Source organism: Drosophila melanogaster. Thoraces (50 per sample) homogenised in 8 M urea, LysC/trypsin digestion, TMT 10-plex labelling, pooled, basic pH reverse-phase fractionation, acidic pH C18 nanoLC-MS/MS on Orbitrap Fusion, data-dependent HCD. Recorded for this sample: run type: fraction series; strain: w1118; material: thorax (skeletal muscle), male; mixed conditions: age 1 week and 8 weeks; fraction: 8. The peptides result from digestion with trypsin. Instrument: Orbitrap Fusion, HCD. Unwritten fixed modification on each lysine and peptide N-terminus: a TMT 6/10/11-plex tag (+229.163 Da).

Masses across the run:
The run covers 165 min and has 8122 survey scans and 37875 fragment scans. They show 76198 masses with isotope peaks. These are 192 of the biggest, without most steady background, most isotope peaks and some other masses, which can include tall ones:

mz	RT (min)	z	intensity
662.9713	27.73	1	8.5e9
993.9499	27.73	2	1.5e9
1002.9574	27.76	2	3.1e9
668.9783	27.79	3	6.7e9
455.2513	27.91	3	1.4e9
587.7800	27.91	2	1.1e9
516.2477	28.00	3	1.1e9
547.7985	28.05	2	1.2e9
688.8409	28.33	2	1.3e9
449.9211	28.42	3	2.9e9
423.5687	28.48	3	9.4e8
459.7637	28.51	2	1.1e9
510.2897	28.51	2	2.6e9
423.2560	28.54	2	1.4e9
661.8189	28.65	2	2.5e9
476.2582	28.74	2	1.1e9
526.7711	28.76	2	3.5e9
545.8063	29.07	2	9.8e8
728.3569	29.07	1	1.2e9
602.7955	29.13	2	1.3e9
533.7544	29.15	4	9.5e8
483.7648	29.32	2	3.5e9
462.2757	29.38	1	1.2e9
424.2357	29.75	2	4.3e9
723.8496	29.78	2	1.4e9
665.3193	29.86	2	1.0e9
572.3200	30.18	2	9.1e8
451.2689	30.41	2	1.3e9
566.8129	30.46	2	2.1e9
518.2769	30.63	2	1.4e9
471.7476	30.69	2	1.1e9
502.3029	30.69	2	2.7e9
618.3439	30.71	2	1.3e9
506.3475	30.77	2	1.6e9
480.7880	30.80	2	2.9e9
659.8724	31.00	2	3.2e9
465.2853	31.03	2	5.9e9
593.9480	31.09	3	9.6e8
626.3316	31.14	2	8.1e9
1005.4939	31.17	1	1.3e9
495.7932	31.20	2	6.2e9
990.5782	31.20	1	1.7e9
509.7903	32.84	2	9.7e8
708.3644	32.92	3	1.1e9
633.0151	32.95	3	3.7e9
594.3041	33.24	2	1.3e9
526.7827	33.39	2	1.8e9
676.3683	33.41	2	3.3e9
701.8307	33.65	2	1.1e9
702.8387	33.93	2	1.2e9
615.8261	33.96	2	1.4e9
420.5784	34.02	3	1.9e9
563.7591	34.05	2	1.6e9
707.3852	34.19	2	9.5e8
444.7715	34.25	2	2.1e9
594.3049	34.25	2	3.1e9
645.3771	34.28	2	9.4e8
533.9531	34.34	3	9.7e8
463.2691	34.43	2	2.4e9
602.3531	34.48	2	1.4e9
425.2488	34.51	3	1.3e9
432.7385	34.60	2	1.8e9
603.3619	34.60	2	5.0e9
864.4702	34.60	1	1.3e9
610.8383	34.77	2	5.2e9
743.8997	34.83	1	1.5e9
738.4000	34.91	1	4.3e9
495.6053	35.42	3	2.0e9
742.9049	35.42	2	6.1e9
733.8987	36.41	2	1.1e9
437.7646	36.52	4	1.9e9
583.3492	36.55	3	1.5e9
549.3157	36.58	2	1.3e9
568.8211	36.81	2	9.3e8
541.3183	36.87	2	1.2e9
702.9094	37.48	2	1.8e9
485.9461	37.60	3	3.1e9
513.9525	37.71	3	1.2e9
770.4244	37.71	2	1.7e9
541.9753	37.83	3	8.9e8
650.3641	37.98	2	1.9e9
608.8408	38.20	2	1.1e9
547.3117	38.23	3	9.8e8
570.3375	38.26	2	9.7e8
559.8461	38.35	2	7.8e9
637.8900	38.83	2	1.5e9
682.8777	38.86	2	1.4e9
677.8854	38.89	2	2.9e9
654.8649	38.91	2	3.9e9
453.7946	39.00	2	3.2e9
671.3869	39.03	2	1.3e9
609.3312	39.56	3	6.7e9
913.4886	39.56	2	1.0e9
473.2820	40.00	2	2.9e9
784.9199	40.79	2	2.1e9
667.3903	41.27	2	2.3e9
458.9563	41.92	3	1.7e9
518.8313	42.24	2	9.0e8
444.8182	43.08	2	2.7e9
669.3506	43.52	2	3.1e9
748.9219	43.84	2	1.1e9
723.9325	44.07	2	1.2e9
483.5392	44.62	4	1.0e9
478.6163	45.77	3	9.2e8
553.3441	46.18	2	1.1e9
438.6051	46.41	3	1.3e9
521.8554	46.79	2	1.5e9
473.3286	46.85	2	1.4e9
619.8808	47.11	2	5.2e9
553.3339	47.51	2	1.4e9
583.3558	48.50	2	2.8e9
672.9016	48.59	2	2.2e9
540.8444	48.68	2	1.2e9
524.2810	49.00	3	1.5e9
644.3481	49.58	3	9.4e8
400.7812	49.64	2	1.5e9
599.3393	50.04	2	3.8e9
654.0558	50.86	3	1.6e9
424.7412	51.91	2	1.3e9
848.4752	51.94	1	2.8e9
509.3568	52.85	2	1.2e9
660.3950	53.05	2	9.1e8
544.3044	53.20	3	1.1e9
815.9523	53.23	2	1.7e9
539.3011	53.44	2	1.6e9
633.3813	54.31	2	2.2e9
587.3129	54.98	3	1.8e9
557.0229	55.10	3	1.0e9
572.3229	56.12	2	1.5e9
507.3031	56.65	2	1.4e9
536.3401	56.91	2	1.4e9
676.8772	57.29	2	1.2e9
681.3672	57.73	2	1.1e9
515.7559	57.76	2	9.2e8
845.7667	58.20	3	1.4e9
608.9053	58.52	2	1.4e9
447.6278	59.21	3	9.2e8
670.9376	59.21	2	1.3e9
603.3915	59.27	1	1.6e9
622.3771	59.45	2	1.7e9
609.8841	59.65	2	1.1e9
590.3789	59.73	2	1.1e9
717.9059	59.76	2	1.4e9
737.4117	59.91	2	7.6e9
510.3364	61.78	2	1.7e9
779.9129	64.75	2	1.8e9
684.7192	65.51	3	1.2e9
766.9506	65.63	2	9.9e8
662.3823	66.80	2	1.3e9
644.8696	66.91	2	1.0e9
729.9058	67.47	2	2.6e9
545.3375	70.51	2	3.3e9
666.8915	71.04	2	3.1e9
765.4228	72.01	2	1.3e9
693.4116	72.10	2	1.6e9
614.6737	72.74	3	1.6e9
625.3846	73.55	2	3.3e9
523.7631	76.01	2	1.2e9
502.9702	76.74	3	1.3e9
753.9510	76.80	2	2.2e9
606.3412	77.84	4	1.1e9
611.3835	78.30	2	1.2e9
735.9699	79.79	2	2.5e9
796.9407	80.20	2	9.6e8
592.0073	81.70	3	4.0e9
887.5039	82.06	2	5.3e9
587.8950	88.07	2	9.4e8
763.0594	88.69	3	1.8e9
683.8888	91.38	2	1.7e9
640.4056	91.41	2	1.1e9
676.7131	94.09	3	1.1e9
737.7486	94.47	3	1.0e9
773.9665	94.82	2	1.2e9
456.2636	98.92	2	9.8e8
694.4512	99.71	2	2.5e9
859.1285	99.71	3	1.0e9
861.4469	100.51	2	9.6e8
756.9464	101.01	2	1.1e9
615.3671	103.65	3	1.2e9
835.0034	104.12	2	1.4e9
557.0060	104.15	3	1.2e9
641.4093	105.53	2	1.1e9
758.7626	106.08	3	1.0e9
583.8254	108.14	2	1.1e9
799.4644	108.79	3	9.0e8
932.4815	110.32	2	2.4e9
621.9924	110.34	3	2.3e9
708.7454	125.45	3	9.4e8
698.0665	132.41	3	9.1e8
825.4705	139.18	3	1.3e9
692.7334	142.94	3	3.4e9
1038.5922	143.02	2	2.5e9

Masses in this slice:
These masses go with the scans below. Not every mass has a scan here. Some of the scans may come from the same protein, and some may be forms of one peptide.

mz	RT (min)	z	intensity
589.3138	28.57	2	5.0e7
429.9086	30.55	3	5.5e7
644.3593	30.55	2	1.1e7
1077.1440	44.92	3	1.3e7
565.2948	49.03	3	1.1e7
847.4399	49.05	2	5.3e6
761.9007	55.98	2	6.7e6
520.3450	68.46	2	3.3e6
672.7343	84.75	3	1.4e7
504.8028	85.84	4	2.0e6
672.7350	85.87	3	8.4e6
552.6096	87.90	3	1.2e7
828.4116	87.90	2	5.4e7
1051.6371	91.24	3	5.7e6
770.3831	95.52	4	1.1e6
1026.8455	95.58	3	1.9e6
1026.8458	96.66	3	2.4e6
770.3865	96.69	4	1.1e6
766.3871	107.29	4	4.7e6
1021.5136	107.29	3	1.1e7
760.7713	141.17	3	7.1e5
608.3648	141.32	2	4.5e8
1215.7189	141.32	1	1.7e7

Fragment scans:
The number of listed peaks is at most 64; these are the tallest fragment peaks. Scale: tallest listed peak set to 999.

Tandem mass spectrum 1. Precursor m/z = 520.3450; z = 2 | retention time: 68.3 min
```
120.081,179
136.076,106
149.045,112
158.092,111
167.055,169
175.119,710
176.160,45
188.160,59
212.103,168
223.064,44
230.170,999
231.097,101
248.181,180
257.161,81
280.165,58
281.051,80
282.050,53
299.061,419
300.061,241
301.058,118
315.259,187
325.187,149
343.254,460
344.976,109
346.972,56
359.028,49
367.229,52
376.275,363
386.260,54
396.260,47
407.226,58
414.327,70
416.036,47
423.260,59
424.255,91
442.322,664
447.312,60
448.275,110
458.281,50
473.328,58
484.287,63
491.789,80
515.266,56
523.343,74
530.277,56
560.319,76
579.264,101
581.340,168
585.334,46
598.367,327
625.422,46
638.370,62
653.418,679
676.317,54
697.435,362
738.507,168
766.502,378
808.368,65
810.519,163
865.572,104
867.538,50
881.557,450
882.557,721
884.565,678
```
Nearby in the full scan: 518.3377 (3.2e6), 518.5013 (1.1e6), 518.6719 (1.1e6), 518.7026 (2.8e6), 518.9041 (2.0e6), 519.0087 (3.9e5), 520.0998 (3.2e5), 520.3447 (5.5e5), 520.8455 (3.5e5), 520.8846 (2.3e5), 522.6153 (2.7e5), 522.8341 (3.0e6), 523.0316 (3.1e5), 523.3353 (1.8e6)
Identified fragments:
* 230.170 = tag ion
* 175.119 = y1
* 653.418 = b4
* 442.322 = b2
* 343.254 = b1
* 766.502 = b5
* 697.435 = y6
* 598.367 = y5
* 315.259 = a1
* 581.340 = y5-NH3
* 738.507 = a5
* 325.187 = int. PNL
* 158.092 = y1-NH3
* 865.572 = b6
* 424.255 = int. VPNL
* 257.161 = y2-NH3
* 414.327 = a2
* 484.287 = y4-NH3
* 625.422 = a4
Best match: IVPNLVR
Match probability: 0.90
Protein: AP-1 complex subunit gamma (AP-1gamma, Q7KVR8)

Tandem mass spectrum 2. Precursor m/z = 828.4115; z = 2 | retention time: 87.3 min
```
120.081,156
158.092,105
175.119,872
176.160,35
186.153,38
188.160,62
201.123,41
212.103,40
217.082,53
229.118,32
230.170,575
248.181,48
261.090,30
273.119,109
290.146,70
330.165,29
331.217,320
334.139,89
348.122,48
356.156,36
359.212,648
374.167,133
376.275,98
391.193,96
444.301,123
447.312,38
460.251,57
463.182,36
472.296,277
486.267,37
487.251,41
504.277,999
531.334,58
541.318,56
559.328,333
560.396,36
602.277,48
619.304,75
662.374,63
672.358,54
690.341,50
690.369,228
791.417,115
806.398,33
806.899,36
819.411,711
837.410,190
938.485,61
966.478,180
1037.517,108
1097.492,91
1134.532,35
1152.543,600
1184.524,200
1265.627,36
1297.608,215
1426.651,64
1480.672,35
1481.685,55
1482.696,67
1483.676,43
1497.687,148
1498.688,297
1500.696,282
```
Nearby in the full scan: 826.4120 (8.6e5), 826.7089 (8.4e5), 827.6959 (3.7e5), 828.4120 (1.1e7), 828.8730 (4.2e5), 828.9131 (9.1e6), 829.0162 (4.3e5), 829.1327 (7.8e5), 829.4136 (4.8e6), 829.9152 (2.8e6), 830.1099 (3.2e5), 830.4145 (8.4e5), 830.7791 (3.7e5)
Identified fragments:
* 504.277 = y4
* 175.119 = y1
* 819.411 = b5
* 359.212 = b1
* 1152.543 = b8
* 230.170 = tag ion
* 559.328 = b3
* 331.217 = a1
* 472.296 = b2
* 690.369 = b4
* 1297.608 = y11
* 1184.524 = y10
* 837.410 = y7
* 966.478 = b6
* 120.081 = Imm-F
* 374.167 = y3-NH3
* 444.301 = a2
* 791.417 = a5
* 273.119 = y2-NH3
* 1037.517 = b7
* 158.092 = y1-NH3
* 391.193 = y3
* 1097.492 = y9
* 334.139 = int. FAD
* 619.304 = y5
* 290.146 = y2
* 662.374 = a4
* 938.485 = a6
* 531.334 = a3
* 541.318 = b3-H2O
* 672.358 = b4-H2O
* 217.082 = int. TD
* 690.341 = y6
* 602.277 = y5-NH3
* 348.122 = int. SME
* 201.123 = int. LS
* 487.251 = y4-NH3
* 486.267 = y4-H2O
* 1265.627 = b9
* 463.182 = int. EFAD
* 1134.532 = b8-H2O
* 229.118 = int. DI
* 261.090 = int. ME
* 330.165 = int. DIT
Best match: ELSMEFADITDR
Match probability: 0.99
Protein: NADH dehydrogenase (ubiquinone) 23 kDa subunit (ND-23, Q9VF27)

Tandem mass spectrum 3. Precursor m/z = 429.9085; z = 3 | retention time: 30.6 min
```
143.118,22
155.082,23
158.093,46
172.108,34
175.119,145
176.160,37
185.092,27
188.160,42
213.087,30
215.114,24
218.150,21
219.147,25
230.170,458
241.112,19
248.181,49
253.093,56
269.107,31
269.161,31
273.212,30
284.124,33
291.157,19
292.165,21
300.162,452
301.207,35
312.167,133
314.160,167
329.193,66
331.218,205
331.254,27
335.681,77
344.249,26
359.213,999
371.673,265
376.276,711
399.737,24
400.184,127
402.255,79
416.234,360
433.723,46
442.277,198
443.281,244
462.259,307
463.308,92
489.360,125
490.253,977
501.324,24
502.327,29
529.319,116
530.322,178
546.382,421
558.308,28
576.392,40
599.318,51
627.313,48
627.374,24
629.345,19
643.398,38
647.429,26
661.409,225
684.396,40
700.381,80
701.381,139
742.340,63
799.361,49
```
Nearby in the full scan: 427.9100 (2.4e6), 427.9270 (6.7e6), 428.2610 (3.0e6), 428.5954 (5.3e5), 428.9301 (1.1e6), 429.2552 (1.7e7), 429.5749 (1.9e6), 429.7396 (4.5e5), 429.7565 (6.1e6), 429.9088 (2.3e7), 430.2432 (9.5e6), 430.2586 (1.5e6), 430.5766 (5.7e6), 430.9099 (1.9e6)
Identified fragments:
* 359.213 = b1
* 490.253 = b2
* 376.276 = y1
* 230.170 = tag ion
* 546.382 = y3
* 462.259 = a2
* 371.673 = b4(2+)
* 661.409 = y4
* 331.218 = a1
* 314.160 = b3(2+)
* 400.184 = b5(2+)
* 489.360 = y2
* 742.340 = b4
* 253.093 = int. HD
* 599.318 = a3
* 799.361 = b5
* 627.313 = b3
* 643.398 = y4-H2O
* 269.107 = int. MH
* 399.737 = y5(2+)
* 241.112 = int. MH-CO
Best match: EMHDGIK
Match probability: 0.99
Protein: arginine kinase (CG5144-RA, T1W135)

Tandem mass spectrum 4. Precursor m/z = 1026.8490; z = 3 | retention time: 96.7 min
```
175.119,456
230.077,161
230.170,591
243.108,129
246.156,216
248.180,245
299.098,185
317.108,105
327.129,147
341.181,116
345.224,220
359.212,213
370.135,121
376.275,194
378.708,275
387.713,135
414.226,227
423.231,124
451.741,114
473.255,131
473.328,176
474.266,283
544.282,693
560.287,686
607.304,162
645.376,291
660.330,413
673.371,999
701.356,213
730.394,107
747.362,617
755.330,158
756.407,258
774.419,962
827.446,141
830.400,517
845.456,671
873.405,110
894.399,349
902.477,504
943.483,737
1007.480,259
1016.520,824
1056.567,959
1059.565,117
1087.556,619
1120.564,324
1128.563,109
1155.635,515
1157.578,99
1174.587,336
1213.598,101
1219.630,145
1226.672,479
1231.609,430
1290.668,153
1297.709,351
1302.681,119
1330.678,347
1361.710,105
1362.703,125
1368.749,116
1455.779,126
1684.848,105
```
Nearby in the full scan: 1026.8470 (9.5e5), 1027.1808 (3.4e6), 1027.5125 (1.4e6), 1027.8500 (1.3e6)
Identified fragments:
* 673.371 = b5
* 774.419 = b6
* 1056.567 = y10-CH4SO
* 1016.520 = b9
* 943.483 = y9-CH4SO
* 560.287 = b4
* 845.456 = b7
* 1087.556 = b10
* 747.362 = y7
* 230.170 = tag ion
* 830.400 = y8-CH4SO
* 1155.635 = y11-CH4SO
* 902.477 = b8
* 1226.672 = y12-CH4SO
* 175.119 = y1
* 1231.609 = b12
* 660.330 = y6
* 1297.709 = y13-CH4SO
* 894.399 = y8
* 1330.678 = b13
* 1174.587 = b11
* 1120.564 = y10
* 645.376 = a5
* 474.266 = y4
* 1007.480 = y9
* 756.407 = b6-H2O
* 345.224 = y3
* 246.156 = y2
* 359.212 = b1
* 299.098 = int. NDS-H2O
* 230.077 = int. ND
* 1290.668 = y12
* 1219.630 = y11
* 827.446 = b7-H2O
* 473.255 = b3
* 243.108 = int. AGN
* 1455.779 = y15-CH4SO
* 1362.703 = y13 iso1
* 1302.681 = a13
* 1059.565 = a10
* 1368.749 = y14-CH4SO
* 1361.710 = y13
* 1684.848 = y17-CH4SO
* 317.108 = int. NDS
* 1213.598 = b12-H2O
Best match: EGGSITAGNASGVNDSAAAVLLM[+15.9949]SGEEVAR
Match probability: 0.99
Protein: FI23938p1 (CG9149-RA, T1W0I3)

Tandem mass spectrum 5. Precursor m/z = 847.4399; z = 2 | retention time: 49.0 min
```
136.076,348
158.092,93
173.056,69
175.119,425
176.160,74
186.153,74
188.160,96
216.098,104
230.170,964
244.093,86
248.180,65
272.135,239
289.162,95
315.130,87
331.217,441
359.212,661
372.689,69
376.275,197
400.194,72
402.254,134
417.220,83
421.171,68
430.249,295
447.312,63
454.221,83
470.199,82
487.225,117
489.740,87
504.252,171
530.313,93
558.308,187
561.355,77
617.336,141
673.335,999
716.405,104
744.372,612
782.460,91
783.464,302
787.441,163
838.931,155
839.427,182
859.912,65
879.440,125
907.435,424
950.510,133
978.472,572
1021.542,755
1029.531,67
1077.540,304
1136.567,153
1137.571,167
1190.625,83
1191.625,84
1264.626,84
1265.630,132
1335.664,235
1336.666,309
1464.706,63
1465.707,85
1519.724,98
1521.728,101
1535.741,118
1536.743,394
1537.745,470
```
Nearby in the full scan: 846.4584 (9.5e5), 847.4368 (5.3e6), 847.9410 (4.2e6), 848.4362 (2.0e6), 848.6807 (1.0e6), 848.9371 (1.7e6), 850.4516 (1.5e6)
Identified fragments:
* 673.335 = b4
* 230.170 = tag ion
* 1021.542 = y9
* 359.212 = b1
* 744.372 = b5
* 978.472 = b7
* 331.217 = a1
* 175.119 = y1
* 907.435 = b6
* 136.076 = Imm-Y
* 1336.666 = y12 iso1
* 1077.540 = b8
* 430.249 = b2
* 272.135 = y2-NH3
* 1335.664 = y12
* 558.308 = b3
* 839.427 = parent-NH3(2+) iso1
* 504.252 = y4
* 1137.571 = y10 iso1
* 787.441 = y7
* 838.931 = parent-NH3(2+)
* 1136.567 = y10
* 617.336 = y5
* 402.254 = a2
* 950.510 = y8
* 879.440 = a6
* 487.225 = y4-NH3
* 716.405 = y6
* 216.098 = int. SQ
* 289.162 = y2
* 530.313 = a3
* 158.092 = y1-NH3
* 315.130 = int. AQD
* 244.093 = int. QD
* 1264.626 = y11
* 1191.625 = b9 iso1
* 1190.625 = b9
* 417.220 = y3
* 400.194 = y3-NH3
* 421.171 = int. DAYA
Best match: EAQDAYAVLSQNR
Match probability: 0.99
Protein: FI23938p1 (CG9149-RA, T1W0I3)

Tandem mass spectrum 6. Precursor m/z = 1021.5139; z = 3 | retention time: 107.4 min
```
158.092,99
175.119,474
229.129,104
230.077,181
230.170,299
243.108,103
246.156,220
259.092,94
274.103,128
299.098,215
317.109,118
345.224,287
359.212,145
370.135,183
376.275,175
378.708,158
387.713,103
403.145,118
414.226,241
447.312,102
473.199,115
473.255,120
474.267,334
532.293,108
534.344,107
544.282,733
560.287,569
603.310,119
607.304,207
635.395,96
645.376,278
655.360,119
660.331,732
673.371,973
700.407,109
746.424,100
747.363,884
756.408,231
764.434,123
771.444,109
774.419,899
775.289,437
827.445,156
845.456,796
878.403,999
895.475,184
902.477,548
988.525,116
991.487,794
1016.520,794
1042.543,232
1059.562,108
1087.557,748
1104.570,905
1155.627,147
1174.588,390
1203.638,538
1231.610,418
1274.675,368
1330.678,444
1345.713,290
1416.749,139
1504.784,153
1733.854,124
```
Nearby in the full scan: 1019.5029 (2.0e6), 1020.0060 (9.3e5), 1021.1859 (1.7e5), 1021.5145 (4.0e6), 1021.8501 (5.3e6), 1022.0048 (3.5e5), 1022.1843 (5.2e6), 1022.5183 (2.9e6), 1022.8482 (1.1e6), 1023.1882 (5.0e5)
Against scan 4, this peptide measures about 16.01 Da lighter. Shared peaks include that scan's b12, b13, y1, y2, y3, y4, y6 and y7. Shifted by that mass: that scan's y8 to 878.403, y9 to 991.487, y10 to 1104.570, y11 to 1203.638, y12 to 1274.675.
Identified fragments:
* 878.403 = y8
* 673.371 = b5
* 1104.570 = y10
* 774.419 = b6
* 747.363 = y7
* 845.456 = b7
* 991.487 = y9
* 1016.520 = b9
* 1087.557 = b10
* 660.331 = y6
* 560.287 = b4
* 902.477 = b8
* 1203.638 = y11
* 175.119 = y1
* 1330.678 = b13
* 1231.610 = b12
* 1174.588 = b11
* 1274.675 = y12
* 474.267 = y4
* 230.170 = tag ion
* 1345.713 = y13
* 345.224 = y3
* 645.376 = a5
* 756.408 = b6-H2O
* 246.156 = y2
* 299.098 = int. NDS-H2O
* 230.077 = int. ND
* 827.445 = b7-H2O
* 359.212 = b1
* 1416.749 = y14
* 274.103 = int. DSA
* 473.255 = b3
* 655.360 = b5-H2O
* 603.310 = y5
* 403.145 = int. SGEE
* 317.109 = int. NDS
* 988.525 = a9
* 532.293 = a4
* 1059.562 = a10
* 229.129 = y2-NH3
* 243.108 = int. AGN
* 746.424 = a6
* 158.092 = y1-NH3
* 259.092 = int. EE
Best match: EGGSITAGNASGVNDSAAAVLLMSGEEVAR
Match probability: 0.99
Protein: FI23938p1 (CG9149-RA, T1W0I3)

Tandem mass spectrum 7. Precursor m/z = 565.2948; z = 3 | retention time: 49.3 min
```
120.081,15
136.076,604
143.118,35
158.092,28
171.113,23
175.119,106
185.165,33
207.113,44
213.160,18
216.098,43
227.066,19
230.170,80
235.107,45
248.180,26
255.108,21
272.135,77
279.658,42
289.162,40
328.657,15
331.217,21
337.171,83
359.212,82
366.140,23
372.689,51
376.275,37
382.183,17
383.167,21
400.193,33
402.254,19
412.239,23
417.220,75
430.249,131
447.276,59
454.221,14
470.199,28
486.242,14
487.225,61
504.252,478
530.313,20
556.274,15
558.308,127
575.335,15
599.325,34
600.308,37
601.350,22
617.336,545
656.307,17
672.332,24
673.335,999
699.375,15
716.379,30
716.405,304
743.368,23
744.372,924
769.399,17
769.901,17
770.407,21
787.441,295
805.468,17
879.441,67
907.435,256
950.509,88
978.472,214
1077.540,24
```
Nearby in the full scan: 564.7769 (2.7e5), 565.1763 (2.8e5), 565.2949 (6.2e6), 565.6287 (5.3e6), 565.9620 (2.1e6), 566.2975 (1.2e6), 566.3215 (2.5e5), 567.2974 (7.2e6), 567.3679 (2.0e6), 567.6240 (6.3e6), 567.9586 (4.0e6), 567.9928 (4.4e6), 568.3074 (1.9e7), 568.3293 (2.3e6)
Same neutral mass as scan 5, at another charge and at about the same time. The peaks in common include scan 5's y1, y2, y3, y4, y5, y6, y7 and y8.
Identified fragments:
* 673.335 = b4
* 744.372 = b5
* 136.076 = Imm-Y
* 617.336 = y5
* 504.252 = y4
* 716.405 = y6
* 787.441 = y7
* 907.435 = b6
* 978.472 = b7
* 430.249 = b2
* 558.308 = b3
* 175.119 = y1
* 950.509 = y8
* 359.212 = b1
* 230.170 = tag ion
* 272.135 = y2-NH3
* 417.220 = y3
* 879.441 = a6
* 487.225 = y4-NH3
* 235.107 = int. AY
* 207.113 = int. AY-CO
* 216.098 = int. SQ
* 289.162 = y2
* 600.308 = y5-NH3
* 143.118 = int. AV-CO
* 599.325 = y5-H2O
* 400.193 = y3-NH3
* 185.165 = int. VL-CO
* 716.379 = a5
* 158.092 = y1-NH3
* 1077.540 = b8
* 412.239 = b2-H2O
* 171.113 = int. AV
* 331.217 = a1
* 530.313 = a3
* 402.254 = a2
* 213.160 = int. VL
* 656.307 = b4-NH3
* 699.375 = y6-NH3
* 486.242 = y4-H2O
Best match: EAQDAYAVLSQNR
Match probability: 0.99
Protein: FI23938p1 (CG9149-RA, T1W0I3)

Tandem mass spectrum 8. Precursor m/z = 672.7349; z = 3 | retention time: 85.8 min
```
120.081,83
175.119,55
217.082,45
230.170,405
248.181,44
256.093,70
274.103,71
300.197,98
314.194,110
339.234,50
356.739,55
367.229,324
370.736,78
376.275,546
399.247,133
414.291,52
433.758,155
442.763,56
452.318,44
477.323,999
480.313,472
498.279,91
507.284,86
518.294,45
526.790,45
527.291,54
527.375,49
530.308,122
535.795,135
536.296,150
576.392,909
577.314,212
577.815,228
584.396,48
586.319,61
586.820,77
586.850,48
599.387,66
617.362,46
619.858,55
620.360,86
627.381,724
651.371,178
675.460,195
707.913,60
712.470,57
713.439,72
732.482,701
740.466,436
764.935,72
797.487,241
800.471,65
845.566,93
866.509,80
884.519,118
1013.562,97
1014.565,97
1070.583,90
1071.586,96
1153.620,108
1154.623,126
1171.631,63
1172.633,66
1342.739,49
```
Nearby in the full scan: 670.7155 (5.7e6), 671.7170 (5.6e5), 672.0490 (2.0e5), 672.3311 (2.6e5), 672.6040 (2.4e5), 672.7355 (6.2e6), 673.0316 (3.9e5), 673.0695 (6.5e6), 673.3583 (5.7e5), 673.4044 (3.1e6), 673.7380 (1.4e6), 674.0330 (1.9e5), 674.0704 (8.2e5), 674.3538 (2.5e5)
Identified fragments:
* 477.323 = y2
* 576.392 = y3
* 627.381 = b3
* 732.482 = y5
* 376.275 = y1
* 480.313 = b2
* 740.466 = b4
* 230.170 = tag ion
* 367.229 = b1
* 797.487 = b5
* 577.815 = b9-H2O(2+) iso1
* 577.314 = b9-H2O(2+)
* 675.460 = y4
* 433.758 = b6-H2O(2+)
* 536.296 = b8(2+) iso1
* 535.795 = b8(2+)
* 399.247 = b5(2+)
* 1154.623 = b9-H2O iso1
* 884.519 = b6
* 314.194 = b3(2+)
* 1153.620 = b9-H2O
* 1014.565 = b7 iso1
* 1013.562 = b7
* 1071.586 = b8 iso1
* 845.566 = y6
* 498.279 = b7-H2O(2+)
* 1070.583 = b8
* 507.284 = b7(2+)
* 120.081 = Imm-F
* 866.509 = b6-H2O
* 370.736 = b4(2+)
* 586.820 = b9(2+) iso1
* 274.103 = int. GSE
* 256.093 = int. GSE-H2O
* 599.387 = a3
* 1172.633 = b9 iso1
* 1171.631 = b9
* 586.319 = b9(2+)
* 712.470 = a4
* 442.763 = b6(2+)
* 527.291 = b8-H2O(2+) iso1
* 339.234 = a1
* 526.790 = b8-H2O(2+)
* 217.082 = int. SE
* 452.318 = a2
Best match: HLFIGSEGTLGVVTK
Match probability: 0.99
Protein: D-2-hydroxyglutarate dehydrogenase, mitochondrial (CG3835, A0A0F6QCQ6)

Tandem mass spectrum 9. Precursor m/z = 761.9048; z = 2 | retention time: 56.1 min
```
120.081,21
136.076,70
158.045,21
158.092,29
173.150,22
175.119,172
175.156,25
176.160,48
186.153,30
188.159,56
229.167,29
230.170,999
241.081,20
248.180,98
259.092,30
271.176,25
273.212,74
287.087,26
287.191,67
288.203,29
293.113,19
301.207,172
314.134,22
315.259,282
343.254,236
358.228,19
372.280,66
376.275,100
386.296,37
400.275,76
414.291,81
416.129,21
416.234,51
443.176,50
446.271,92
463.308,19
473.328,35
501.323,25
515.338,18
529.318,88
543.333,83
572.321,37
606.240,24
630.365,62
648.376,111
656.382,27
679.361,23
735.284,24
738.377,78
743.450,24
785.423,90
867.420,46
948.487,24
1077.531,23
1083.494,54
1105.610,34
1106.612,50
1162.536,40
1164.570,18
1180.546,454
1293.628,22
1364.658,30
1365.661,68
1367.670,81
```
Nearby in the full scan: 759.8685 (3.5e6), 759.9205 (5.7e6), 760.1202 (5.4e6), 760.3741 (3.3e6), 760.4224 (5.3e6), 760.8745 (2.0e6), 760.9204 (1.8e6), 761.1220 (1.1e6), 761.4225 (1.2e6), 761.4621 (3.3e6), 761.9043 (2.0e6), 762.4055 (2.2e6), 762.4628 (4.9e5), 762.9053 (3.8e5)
Identified fragments:
* 230.170 = tag ion
* 1180.546 = y10
* 315.259 = a1
* 343.254 = b1
* 175.119 = y1
* 446.271 = y4
* 785.423 = b5
* 738.377 = y6
* 136.076 = Imm-Y
* 1083.494 = y9
* 443.176 = int. PSEE
* 867.420 = y7
* 1162.536 = y10-H2O
* 288.203 = y2
* 158.092 = y1-NH3
* 656.382 = b4
* 271.176 = y2-NH3
* 606.240 = int. PSEEY
* 948.487 = b6
* 735.284 = int. PSEEYE
* 1077.531 = b7
* 314.134 = int. PSE
* 1164.570 = b8
Best match: IPSEEYESALR
Match probability: 0.99
Protein: Ectopic P granules protein 5 homolog (Epg5, Q9VE34)

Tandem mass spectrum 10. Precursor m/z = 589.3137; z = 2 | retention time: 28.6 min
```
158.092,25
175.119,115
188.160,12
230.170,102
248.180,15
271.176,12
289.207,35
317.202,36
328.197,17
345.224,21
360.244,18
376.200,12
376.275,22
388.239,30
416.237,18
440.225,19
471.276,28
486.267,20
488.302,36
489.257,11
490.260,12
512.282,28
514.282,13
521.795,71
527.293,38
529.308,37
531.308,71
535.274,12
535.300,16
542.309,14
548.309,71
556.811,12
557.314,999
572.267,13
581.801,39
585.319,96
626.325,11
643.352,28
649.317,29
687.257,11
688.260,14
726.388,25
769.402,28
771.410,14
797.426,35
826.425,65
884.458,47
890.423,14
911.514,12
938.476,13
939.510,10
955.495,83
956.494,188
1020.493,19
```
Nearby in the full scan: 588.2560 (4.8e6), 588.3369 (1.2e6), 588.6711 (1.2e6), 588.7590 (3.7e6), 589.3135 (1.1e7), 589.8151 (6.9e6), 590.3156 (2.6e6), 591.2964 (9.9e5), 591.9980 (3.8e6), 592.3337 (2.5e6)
Identified fragments:
* 557.314 = parent-CH4SO(2+)
* 175.119 = y1
* 230.170 = tag ion
* 585.319 = b4-CH4SO
* 826.425 = b7-CH4SO
* 529.308 = y5
* 317.202 = b1
* 289.207 = a1
* 797.426 = y8-CH4SO
* 388.239 = b2
* 649.317 = b4
* 769.402 = b6-CH4SO
* 471.276 = b3-CH4SO
* 512.282 = y5-NH3
* 643.352 = y6
* 158.092 = y1-NH3
* 726.388 = y7-CH4SO
* 345.224 = y3
* 360.244 = a2
* 328.197 = y3-NH3
* 890.423 = b7
* 535.274 = b3
* 271.176 = y2-NH3
* 626.325 = y6-NH3
* 939.510 = b8-CH4SO
Best match: SAM[+15.9949]NPSGIR
Match probability: 0.99
Protein: Serine hydroxymethyltransferase (Shmt, Q9W457)

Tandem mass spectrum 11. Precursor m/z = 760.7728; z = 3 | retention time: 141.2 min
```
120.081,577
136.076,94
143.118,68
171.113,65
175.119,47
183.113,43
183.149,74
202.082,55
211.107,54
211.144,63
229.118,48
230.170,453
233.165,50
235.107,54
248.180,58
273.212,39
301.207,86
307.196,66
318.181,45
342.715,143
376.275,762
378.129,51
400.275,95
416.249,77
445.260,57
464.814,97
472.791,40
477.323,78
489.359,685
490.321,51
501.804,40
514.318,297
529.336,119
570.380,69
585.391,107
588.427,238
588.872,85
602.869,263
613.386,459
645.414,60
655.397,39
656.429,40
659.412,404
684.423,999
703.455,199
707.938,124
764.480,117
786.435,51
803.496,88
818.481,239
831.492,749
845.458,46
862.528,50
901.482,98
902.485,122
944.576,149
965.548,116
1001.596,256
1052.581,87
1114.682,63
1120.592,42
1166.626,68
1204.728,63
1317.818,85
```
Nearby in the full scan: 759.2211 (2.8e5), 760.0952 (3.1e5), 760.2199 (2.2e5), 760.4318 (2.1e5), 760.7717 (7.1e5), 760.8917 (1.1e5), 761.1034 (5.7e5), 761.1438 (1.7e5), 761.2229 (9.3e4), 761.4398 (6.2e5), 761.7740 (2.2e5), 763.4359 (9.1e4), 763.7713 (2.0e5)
Identified fragments:
* 684.423 = b5
* 376.275 = y1
* 831.492 = b6
* 489.359 = y2
* 120.081 = Imm-F
* 613.386 = b4
* 230.170 = tag ion
* 514.318 = b3
* 1001.596 = b8
* 818.481 = y5
* 588.427 = y3
* 703.455 = y4
* 944.576 = b7
* 965.548 = y6
* 585.391 = a4
* 400.275 = b2
* 803.496 = a6
* 1052.581 = y7
* 301.207 = b1
* 1166.626 = y8
* 143.118 = int. VA-CO
* 171.113 = int. VA
* 1114.682 = b9
* 202.082 = int. NS
* 235.107 = int. SF
* 378.129 = int. FDD
* 318.181 = int. VAF
* 656.429 = a5
* 273.212 = a1
Best match: AVNVAFIGLNSFDDVLK
Match probability: 0.99
Protein: D-2-hydroxyglutarate dehydrogenase, mitochondrial (CG3835, A0A0F6QCQ6)

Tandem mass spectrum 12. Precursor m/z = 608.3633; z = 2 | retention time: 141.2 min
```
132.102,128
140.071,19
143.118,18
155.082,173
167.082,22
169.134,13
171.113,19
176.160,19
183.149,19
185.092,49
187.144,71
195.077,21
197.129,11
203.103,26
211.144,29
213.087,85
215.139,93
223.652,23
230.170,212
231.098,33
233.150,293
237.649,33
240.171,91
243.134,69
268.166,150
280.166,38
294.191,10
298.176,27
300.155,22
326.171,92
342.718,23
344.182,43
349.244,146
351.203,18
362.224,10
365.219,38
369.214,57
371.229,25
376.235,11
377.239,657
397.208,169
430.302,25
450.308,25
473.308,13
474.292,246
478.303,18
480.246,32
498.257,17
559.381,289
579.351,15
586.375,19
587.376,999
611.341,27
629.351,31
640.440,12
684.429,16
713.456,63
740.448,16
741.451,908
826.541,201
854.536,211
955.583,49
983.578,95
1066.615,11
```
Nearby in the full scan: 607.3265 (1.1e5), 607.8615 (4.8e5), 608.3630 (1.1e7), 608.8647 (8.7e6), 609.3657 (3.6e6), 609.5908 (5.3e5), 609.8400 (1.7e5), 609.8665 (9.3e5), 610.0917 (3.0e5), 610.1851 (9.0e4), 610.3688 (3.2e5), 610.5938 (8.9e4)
Identified fragments:
* 587.376 = b3
* 741.451 = b5
* 377.239 = b1
* 233.150 = y2
* 559.381 = a3
* 474.292 = b2
* 230.170 = tag ion
* 854.536 = b6
* 826.541 = a6
* 155.082 = int. PG
* 397.208 = int. PGLE
* 268.166 = int. LPG
* 349.244 = a1
* 132.102 = y1
* 983.578 = b7
* 215.139 = y2-H2O
* 213.087 = int. ET-H2O
* 243.134 = int. LE
* 713.456 = a5
* 955.583 = a7
* 344.182 = y3-H2O
* 365.219 = int. PLPG
* 231.098 = int. ET
* 629.351 = y6
* 211.144 = int. PL
* 611.341 = y6-H2O
* 203.103 = int. ET-CO
* 300.155 = int. GLE
* 171.113 = int. GL
* 183.149 = int. PL-CO
* 143.118 = int. GL-CO
* 478.303 = int. PLPGL
* 498.257 = int. PGLET
* 684.429 = b4
* 1066.615 = b8-H2O
Best match: FPLPGLETL
Match probability: 0.99
Protein: Serine hydroxymethyltransferase (Shmt, Q9W457)

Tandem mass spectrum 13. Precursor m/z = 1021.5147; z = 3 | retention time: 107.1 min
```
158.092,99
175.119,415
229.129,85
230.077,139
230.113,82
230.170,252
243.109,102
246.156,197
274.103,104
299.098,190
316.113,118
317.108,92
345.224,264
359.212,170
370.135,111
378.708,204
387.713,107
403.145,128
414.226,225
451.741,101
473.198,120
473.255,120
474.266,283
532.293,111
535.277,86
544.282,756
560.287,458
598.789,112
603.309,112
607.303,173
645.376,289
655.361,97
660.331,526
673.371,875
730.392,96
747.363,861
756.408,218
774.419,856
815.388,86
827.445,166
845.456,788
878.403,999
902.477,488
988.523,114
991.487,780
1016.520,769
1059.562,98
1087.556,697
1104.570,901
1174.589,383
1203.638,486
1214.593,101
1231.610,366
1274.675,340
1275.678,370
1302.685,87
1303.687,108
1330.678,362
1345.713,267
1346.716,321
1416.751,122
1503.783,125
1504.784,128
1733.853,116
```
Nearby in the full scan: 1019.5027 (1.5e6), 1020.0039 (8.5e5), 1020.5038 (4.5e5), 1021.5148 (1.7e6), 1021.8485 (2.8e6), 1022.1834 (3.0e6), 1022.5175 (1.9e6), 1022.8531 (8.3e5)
Same precursor as scan 6 and at about the same time. Recurring here: that scan's y7, y8, y9, y10, y11, y12, y13 and y14.
Identified fragments:
* 878.403 = y8
* 1104.570 = y10
* 673.371 = b5
* 747.363 = y7
* 774.419 = b6
* 845.456 = b7
* 991.487 = y9
* 1016.520 = b9
* 1087.556 = b10
* 660.331 = y6
* 902.477 = b8
* 1203.638 = y11
* 560.287 = b4
* 175.119 = y1
* 1174.589 = b11
* 1275.678 = y12 iso1
* 1231.610 = b12
* 1330.678 = b13
* 1274.675 = y12
* 1346.716 = y13 iso1
* 645.376 = a5
* 474.266 = y4
* 1345.713 = y13
* 345.224 = y3
* 230.170 = tag ion
* 756.408 = b6-H2O
* 246.156 = y2
* 299.098 = int. NDS-H2O
* 359.212 = b1
* 827.445 = b7-H2O
* 230.077 = int. ND
* 1504.784 = y15 iso1
* 403.145 = int. SGEE
* 1503.783 = y15
* 1416.751 = y14
* 473.255 = b3
* 316.113 = int. GEE
* 988.523 = a9
* 603.309 = y5
* 532.293 = a4
* 1303.687 = a13 iso1
* 274.103 = int. DSA
* 243.109 = int. AGN
* 1214.593 = b12-NH3
* 158.092 = y1-NH3
* 1059.562 = a10
* 655.361 = b5-H2O
* 317.108 = int. NDS
* 1302.685 = a13
* 229.129 = y2-NH3
* 230.113 = int. TAG
Best match: EGGSITAGNASGVNDSAAAVLLMSGEEVAR
Match probability: 0.99
Protein: FI23938p1 (CG9149-RA, T1W0I3)

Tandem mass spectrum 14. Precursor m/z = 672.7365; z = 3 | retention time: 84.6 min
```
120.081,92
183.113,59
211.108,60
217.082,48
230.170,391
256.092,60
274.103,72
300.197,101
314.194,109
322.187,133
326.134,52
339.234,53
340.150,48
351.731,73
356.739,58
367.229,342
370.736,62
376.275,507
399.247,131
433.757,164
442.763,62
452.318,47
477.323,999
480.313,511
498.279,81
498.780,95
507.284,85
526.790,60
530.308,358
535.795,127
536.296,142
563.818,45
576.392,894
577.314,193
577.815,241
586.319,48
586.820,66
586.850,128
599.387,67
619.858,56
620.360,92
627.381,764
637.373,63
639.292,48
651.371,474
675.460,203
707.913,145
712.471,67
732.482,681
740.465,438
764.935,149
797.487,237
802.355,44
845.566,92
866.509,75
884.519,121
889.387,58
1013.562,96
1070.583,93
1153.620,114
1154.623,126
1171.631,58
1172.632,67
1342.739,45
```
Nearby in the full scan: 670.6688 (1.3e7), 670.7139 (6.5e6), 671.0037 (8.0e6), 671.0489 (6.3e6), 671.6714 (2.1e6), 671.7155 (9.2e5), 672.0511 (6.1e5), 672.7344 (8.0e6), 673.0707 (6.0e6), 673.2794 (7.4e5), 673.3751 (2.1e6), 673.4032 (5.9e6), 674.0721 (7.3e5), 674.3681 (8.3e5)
The same precursor as scan 8. Shared peaks include scan 8's b9, b9(2+), y1, y2, y3, y4, y5 and y6.
Identified fragments:
* 477.323 = y2
* 576.392 = y3
* 627.381 = b3
* 732.482 = y5
* 480.313 = b2
* 376.275 = y1
* 740.465 = b4
* 230.170 = tag ion
* 367.229 = b1
* 577.815 = b9-H2O(2+) iso1
* 797.487 = b5
* 675.460 = y4
* 577.314 = b9-H2O(2+)
* 433.757 = b6-H2O(2+)
* 536.296 = b8(2+) iso1
* 399.247 = b5(2+)
* 535.795 = b8(2+)
* 1154.623 = b9-H2O iso1
* 884.519 = b6
* 1153.620 = b9-H2O
* 314.194 = b3(2+)
* 1013.562 = b7
* 498.780 = b7-H2O(2+) iso1
* 1070.583 = b8
* 120.081 = Imm-F
* 845.566 = y6
* 507.284 = b7(2+)
* 498.279 = b7-H2O(2+)
* 866.509 = b6-H2O
* 274.103 = int. GSE
* 1172.632 = b9 iso1
* 712.471 = a4
* 599.387 = a3
* 586.820 = b9(2+) iso1
* 442.763 = b6(2+)
* 370.736 = b4(2+)
* 256.092 = int. GSE-H2O
* 526.790 = b8-H2O(2+)
* 1171.631 = b9
* 339.234 = a1
* 217.082 = int. SE
* 586.319 = b9(2+)
* 452.318 = a2
Best match: HLFIGSEGTLGVVTK
Match probability: 0.99
Protein: D-2-hydroxyglutarate dehydrogenase, mitochondrial (CG3835, A0A0F6QCQ6)

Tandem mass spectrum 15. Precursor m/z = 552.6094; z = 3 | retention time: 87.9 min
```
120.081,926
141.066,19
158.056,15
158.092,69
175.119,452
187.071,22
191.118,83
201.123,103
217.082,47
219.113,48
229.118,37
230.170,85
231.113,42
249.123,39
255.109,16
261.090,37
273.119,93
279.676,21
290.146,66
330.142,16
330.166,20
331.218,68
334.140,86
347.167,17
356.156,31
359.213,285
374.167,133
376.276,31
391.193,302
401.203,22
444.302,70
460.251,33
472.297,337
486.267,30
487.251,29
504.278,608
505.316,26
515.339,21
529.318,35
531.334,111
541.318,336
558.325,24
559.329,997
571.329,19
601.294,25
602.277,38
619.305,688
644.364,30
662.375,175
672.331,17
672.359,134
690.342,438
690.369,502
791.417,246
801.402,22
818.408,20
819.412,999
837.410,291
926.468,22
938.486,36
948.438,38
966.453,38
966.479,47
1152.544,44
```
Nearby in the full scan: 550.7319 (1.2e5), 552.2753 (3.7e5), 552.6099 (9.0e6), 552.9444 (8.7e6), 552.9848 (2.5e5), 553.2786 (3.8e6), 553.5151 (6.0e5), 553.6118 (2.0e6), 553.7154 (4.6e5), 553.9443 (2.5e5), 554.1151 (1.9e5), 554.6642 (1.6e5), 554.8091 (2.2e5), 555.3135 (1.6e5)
Same neutral mass as scan 2, in a different charge state. Shared peaks include scan 2's b8, y1, y2, y3, y4, y5, y6 and y7.
Identified fragments:
* 819.412 = b5
* 559.329 = b3
* 120.081 = Imm-F
* 619.305 = y5
* 504.278 = y4
* 690.369 = b4
* 175.119 = y1
* 690.342 = y6
* 472.297 = b2
* 541.318 = b3-H2O
* 391.193 = y3
* 837.410 = y7
* 359.213 = b1
* 791.417 = a5
* 662.375 = a4
* 672.359 = b4-H2O
* 374.167 = y3-NH3
* 531.334 = a3
* 201.123 = int. LS
* 273.119 = y2-NH3
* 334.140 = int. FAD
* 230.170 = tag ion
* 191.118 = int. FA-CO
* 444.302 = a2
* 158.092 = y1-NH3
* 331.218 = a1
* 290.146 = y2
* 219.113 = int. FA
* 217.082 = int. TD
* 966.479 = b6
* 1152.544 = b8
* 948.438 = y8-H2O
* 602.277 = y5-NH3
* 966.453 = y8
* 229.118 = int. DI
* 261.090 = int. ME
* 938.486 = a6
* 486.267 = y4-H2O
* 487.251 = y4-NH3
* 601.294 = y5-H2O
* 801.402 = b5-H2O
* 187.071 = int. AD
* 401.203 = int. ADIT
* 330.166 = int. DIT
* 672.331 = y6-H2O
Best match: ELSMEFADITDR
Match probability: 0.99
Protein: NADH dehydrogenase (ubiquinone) 23 kDa subunit (ND-23, Q9VF27)

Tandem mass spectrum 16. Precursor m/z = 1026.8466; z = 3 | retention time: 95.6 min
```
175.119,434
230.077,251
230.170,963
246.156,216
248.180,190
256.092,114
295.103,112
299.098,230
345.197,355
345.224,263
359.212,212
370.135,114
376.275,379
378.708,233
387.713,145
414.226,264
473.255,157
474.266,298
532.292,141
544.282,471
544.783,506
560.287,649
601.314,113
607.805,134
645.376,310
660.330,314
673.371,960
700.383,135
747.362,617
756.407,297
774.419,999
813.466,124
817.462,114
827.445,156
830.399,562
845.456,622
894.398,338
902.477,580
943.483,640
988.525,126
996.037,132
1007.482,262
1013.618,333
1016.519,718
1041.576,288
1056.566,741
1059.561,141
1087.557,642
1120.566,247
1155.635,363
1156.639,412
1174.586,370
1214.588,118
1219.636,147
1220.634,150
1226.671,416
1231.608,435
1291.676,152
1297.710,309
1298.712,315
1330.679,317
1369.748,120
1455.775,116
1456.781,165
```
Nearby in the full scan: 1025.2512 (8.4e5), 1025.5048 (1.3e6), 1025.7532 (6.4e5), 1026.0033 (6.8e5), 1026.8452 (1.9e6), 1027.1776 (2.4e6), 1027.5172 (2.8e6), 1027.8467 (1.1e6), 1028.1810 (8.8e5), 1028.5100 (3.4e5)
Same precursor as scan 4. The peaks in common include that scan's y3, y4, y6, y7, y8, y9, y10 and y11.
Identified fragments:
* 774.419 = b6
* 230.170 = tag ion
* 673.371 = b5
* 1056.566 = y10-CH4SO
* 1016.519 = b9
* 560.287 = b4
* 1087.557 = b10
* 943.483 = y9-CH4SO
* 845.456 = b7
* 747.362 = y7
* 902.477 = b8
* 830.399 = y8-CH4SO
* 1231.608 = b12
* 175.119 = y1
* 1226.671 = y12-CH4SO
* 1156.639 = y11-CH4SO iso1
* 1174.586 = b11
* 1155.635 = y11-CH4SO
* 894.398 = y8
* 1330.679 = b13
* 1298.712 = y13-CH4SO iso1
* 660.330 = y6
* 645.376 = a5
* 1297.710 = y13-CH4SO
* 474.266 = y4
* 756.407 = b6-H2O
* 345.224 = y3
* 1007.482 = y9
* 230.077 = int. ND
* 1120.566 = y10
* 246.156 = y2
* 359.212 = b1
* 1456.781 = y15-CH4SO iso1
* 473.255 = b3
* 827.445 = b7-H2O
* 1220.634 = y11 iso1
* 1219.636 = y11
* 532.292 = a4
* 1059.561 = a10
* 988.525 = a9
* 1214.588 = b12-NH3
* 1455.775 = y15-CH4SO
* 817.462 = a7
* 601.314 = y11-H2O(2+)
Best match: EGGSITAGNASGVNDSAAAVLLM[+15.9949]SGEEVAR
Match probability: 0.99
Protein: FI23938p1 (CG9149-RA, T1W0I3)

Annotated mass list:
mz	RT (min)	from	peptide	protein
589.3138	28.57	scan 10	SAM[+15.9949]NPSGIR	Shmt
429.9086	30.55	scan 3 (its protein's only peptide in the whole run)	EMHDGIK	arginine kinase (T1W135) (rests on one peptide)
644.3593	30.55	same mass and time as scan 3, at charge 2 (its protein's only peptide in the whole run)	EMHDGIK	arginine kinase (T1W135) (rests on one peptide)
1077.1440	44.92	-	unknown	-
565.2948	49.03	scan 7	EAQDAYAVLSQNR	FI23938p1 (T1W0I3)
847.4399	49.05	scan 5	EAQDAYAVLSQNR	FI23938p1 (T1W0I3)
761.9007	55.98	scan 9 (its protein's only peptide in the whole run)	IPSEEYESALR	Epg5 (rests on one peptide)
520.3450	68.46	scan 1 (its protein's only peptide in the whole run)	IVPNLVR	AP-1gamma (rests on one peptide)
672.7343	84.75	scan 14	HLFIGSEGTLGVVTK	D-2-hydroxyglutarate dehydrogenase, mitochondrial (A0A0F6QCQ6)
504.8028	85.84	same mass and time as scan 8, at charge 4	HLFIGSEGTLGVVTK	D-2-hydroxyglutarate dehydrogenase, mitochondrial (A0A0F6QCQ6)
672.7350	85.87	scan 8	HLFIGSEGTLGVVTK	D-2-hydroxyglutarate dehydrogenase, mitochondrial (A0A0F6QCQ6)
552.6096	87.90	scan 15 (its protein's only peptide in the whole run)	ELSMEFADITDR	ND-23 (rests on one peptide)
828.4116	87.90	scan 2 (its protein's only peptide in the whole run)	ELSMEFADITDR	ND-23 (rests on one peptide)
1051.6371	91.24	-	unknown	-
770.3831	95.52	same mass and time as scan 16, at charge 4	EGGSITAGNASGVNDSAAAVLLM[+15.9949]SGEEVAR	FI23938p1 (T1W0I3)
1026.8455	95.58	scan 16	EGGSITAGNASGVNDSAAAVLLM[+15.9949]SGEEVAR	FI23938p1 (T1W0I3)
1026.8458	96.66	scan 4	EGGSITAGNASGVNDSAAAVLLM[+15.9949]SGEEVAR	FI23938p1 (T1W0I3)
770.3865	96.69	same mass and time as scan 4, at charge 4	EGGSITAGNASGVNDSAAAVLLM[+15.9949]SGEEVAR	FI23938p1 (T1W0I3)
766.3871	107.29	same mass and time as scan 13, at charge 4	EGGSITAGNASGVNDSAAAVLLMSGEEVAR	FI23938p1 (T1W0I3)
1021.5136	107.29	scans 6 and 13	EGGSITAGNASGVNDSAAAVLLMSGEEVAR	FI23938p1 (T1W0I3)
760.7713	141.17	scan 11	AVNVAFIGLNSFDDVLK	D-2-hydroxyglutarate dehydrogenase, mitochondrial (A0A0F6QCQ6)
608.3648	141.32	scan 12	FPLPGLETL	Shmt
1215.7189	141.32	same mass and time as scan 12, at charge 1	FPLPGLETL	Shmt

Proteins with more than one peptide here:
- Scans 4, 5, 6, 7, 13 and 16: 2 peptides of FI23938p1 (CG9149-RA, T1W0I3). These scans cover residues 206-218 and 270-299 of its 426 residues.
- Scans 8, 11 and 14: 2 peptides of D-2-hydroxyglutarate dehydrogenase, mitochondrial (CG3835, A0A0F6QCQ6). These scans cover residues 267-281 and 292-308 of its 533 residues.
- Scans 10 and 12: 2 peptides of Serine hydroxymethyltransferase (Shmt, Q9W457). These scans cover residues 448-456 and 529-537 of its 537 residues.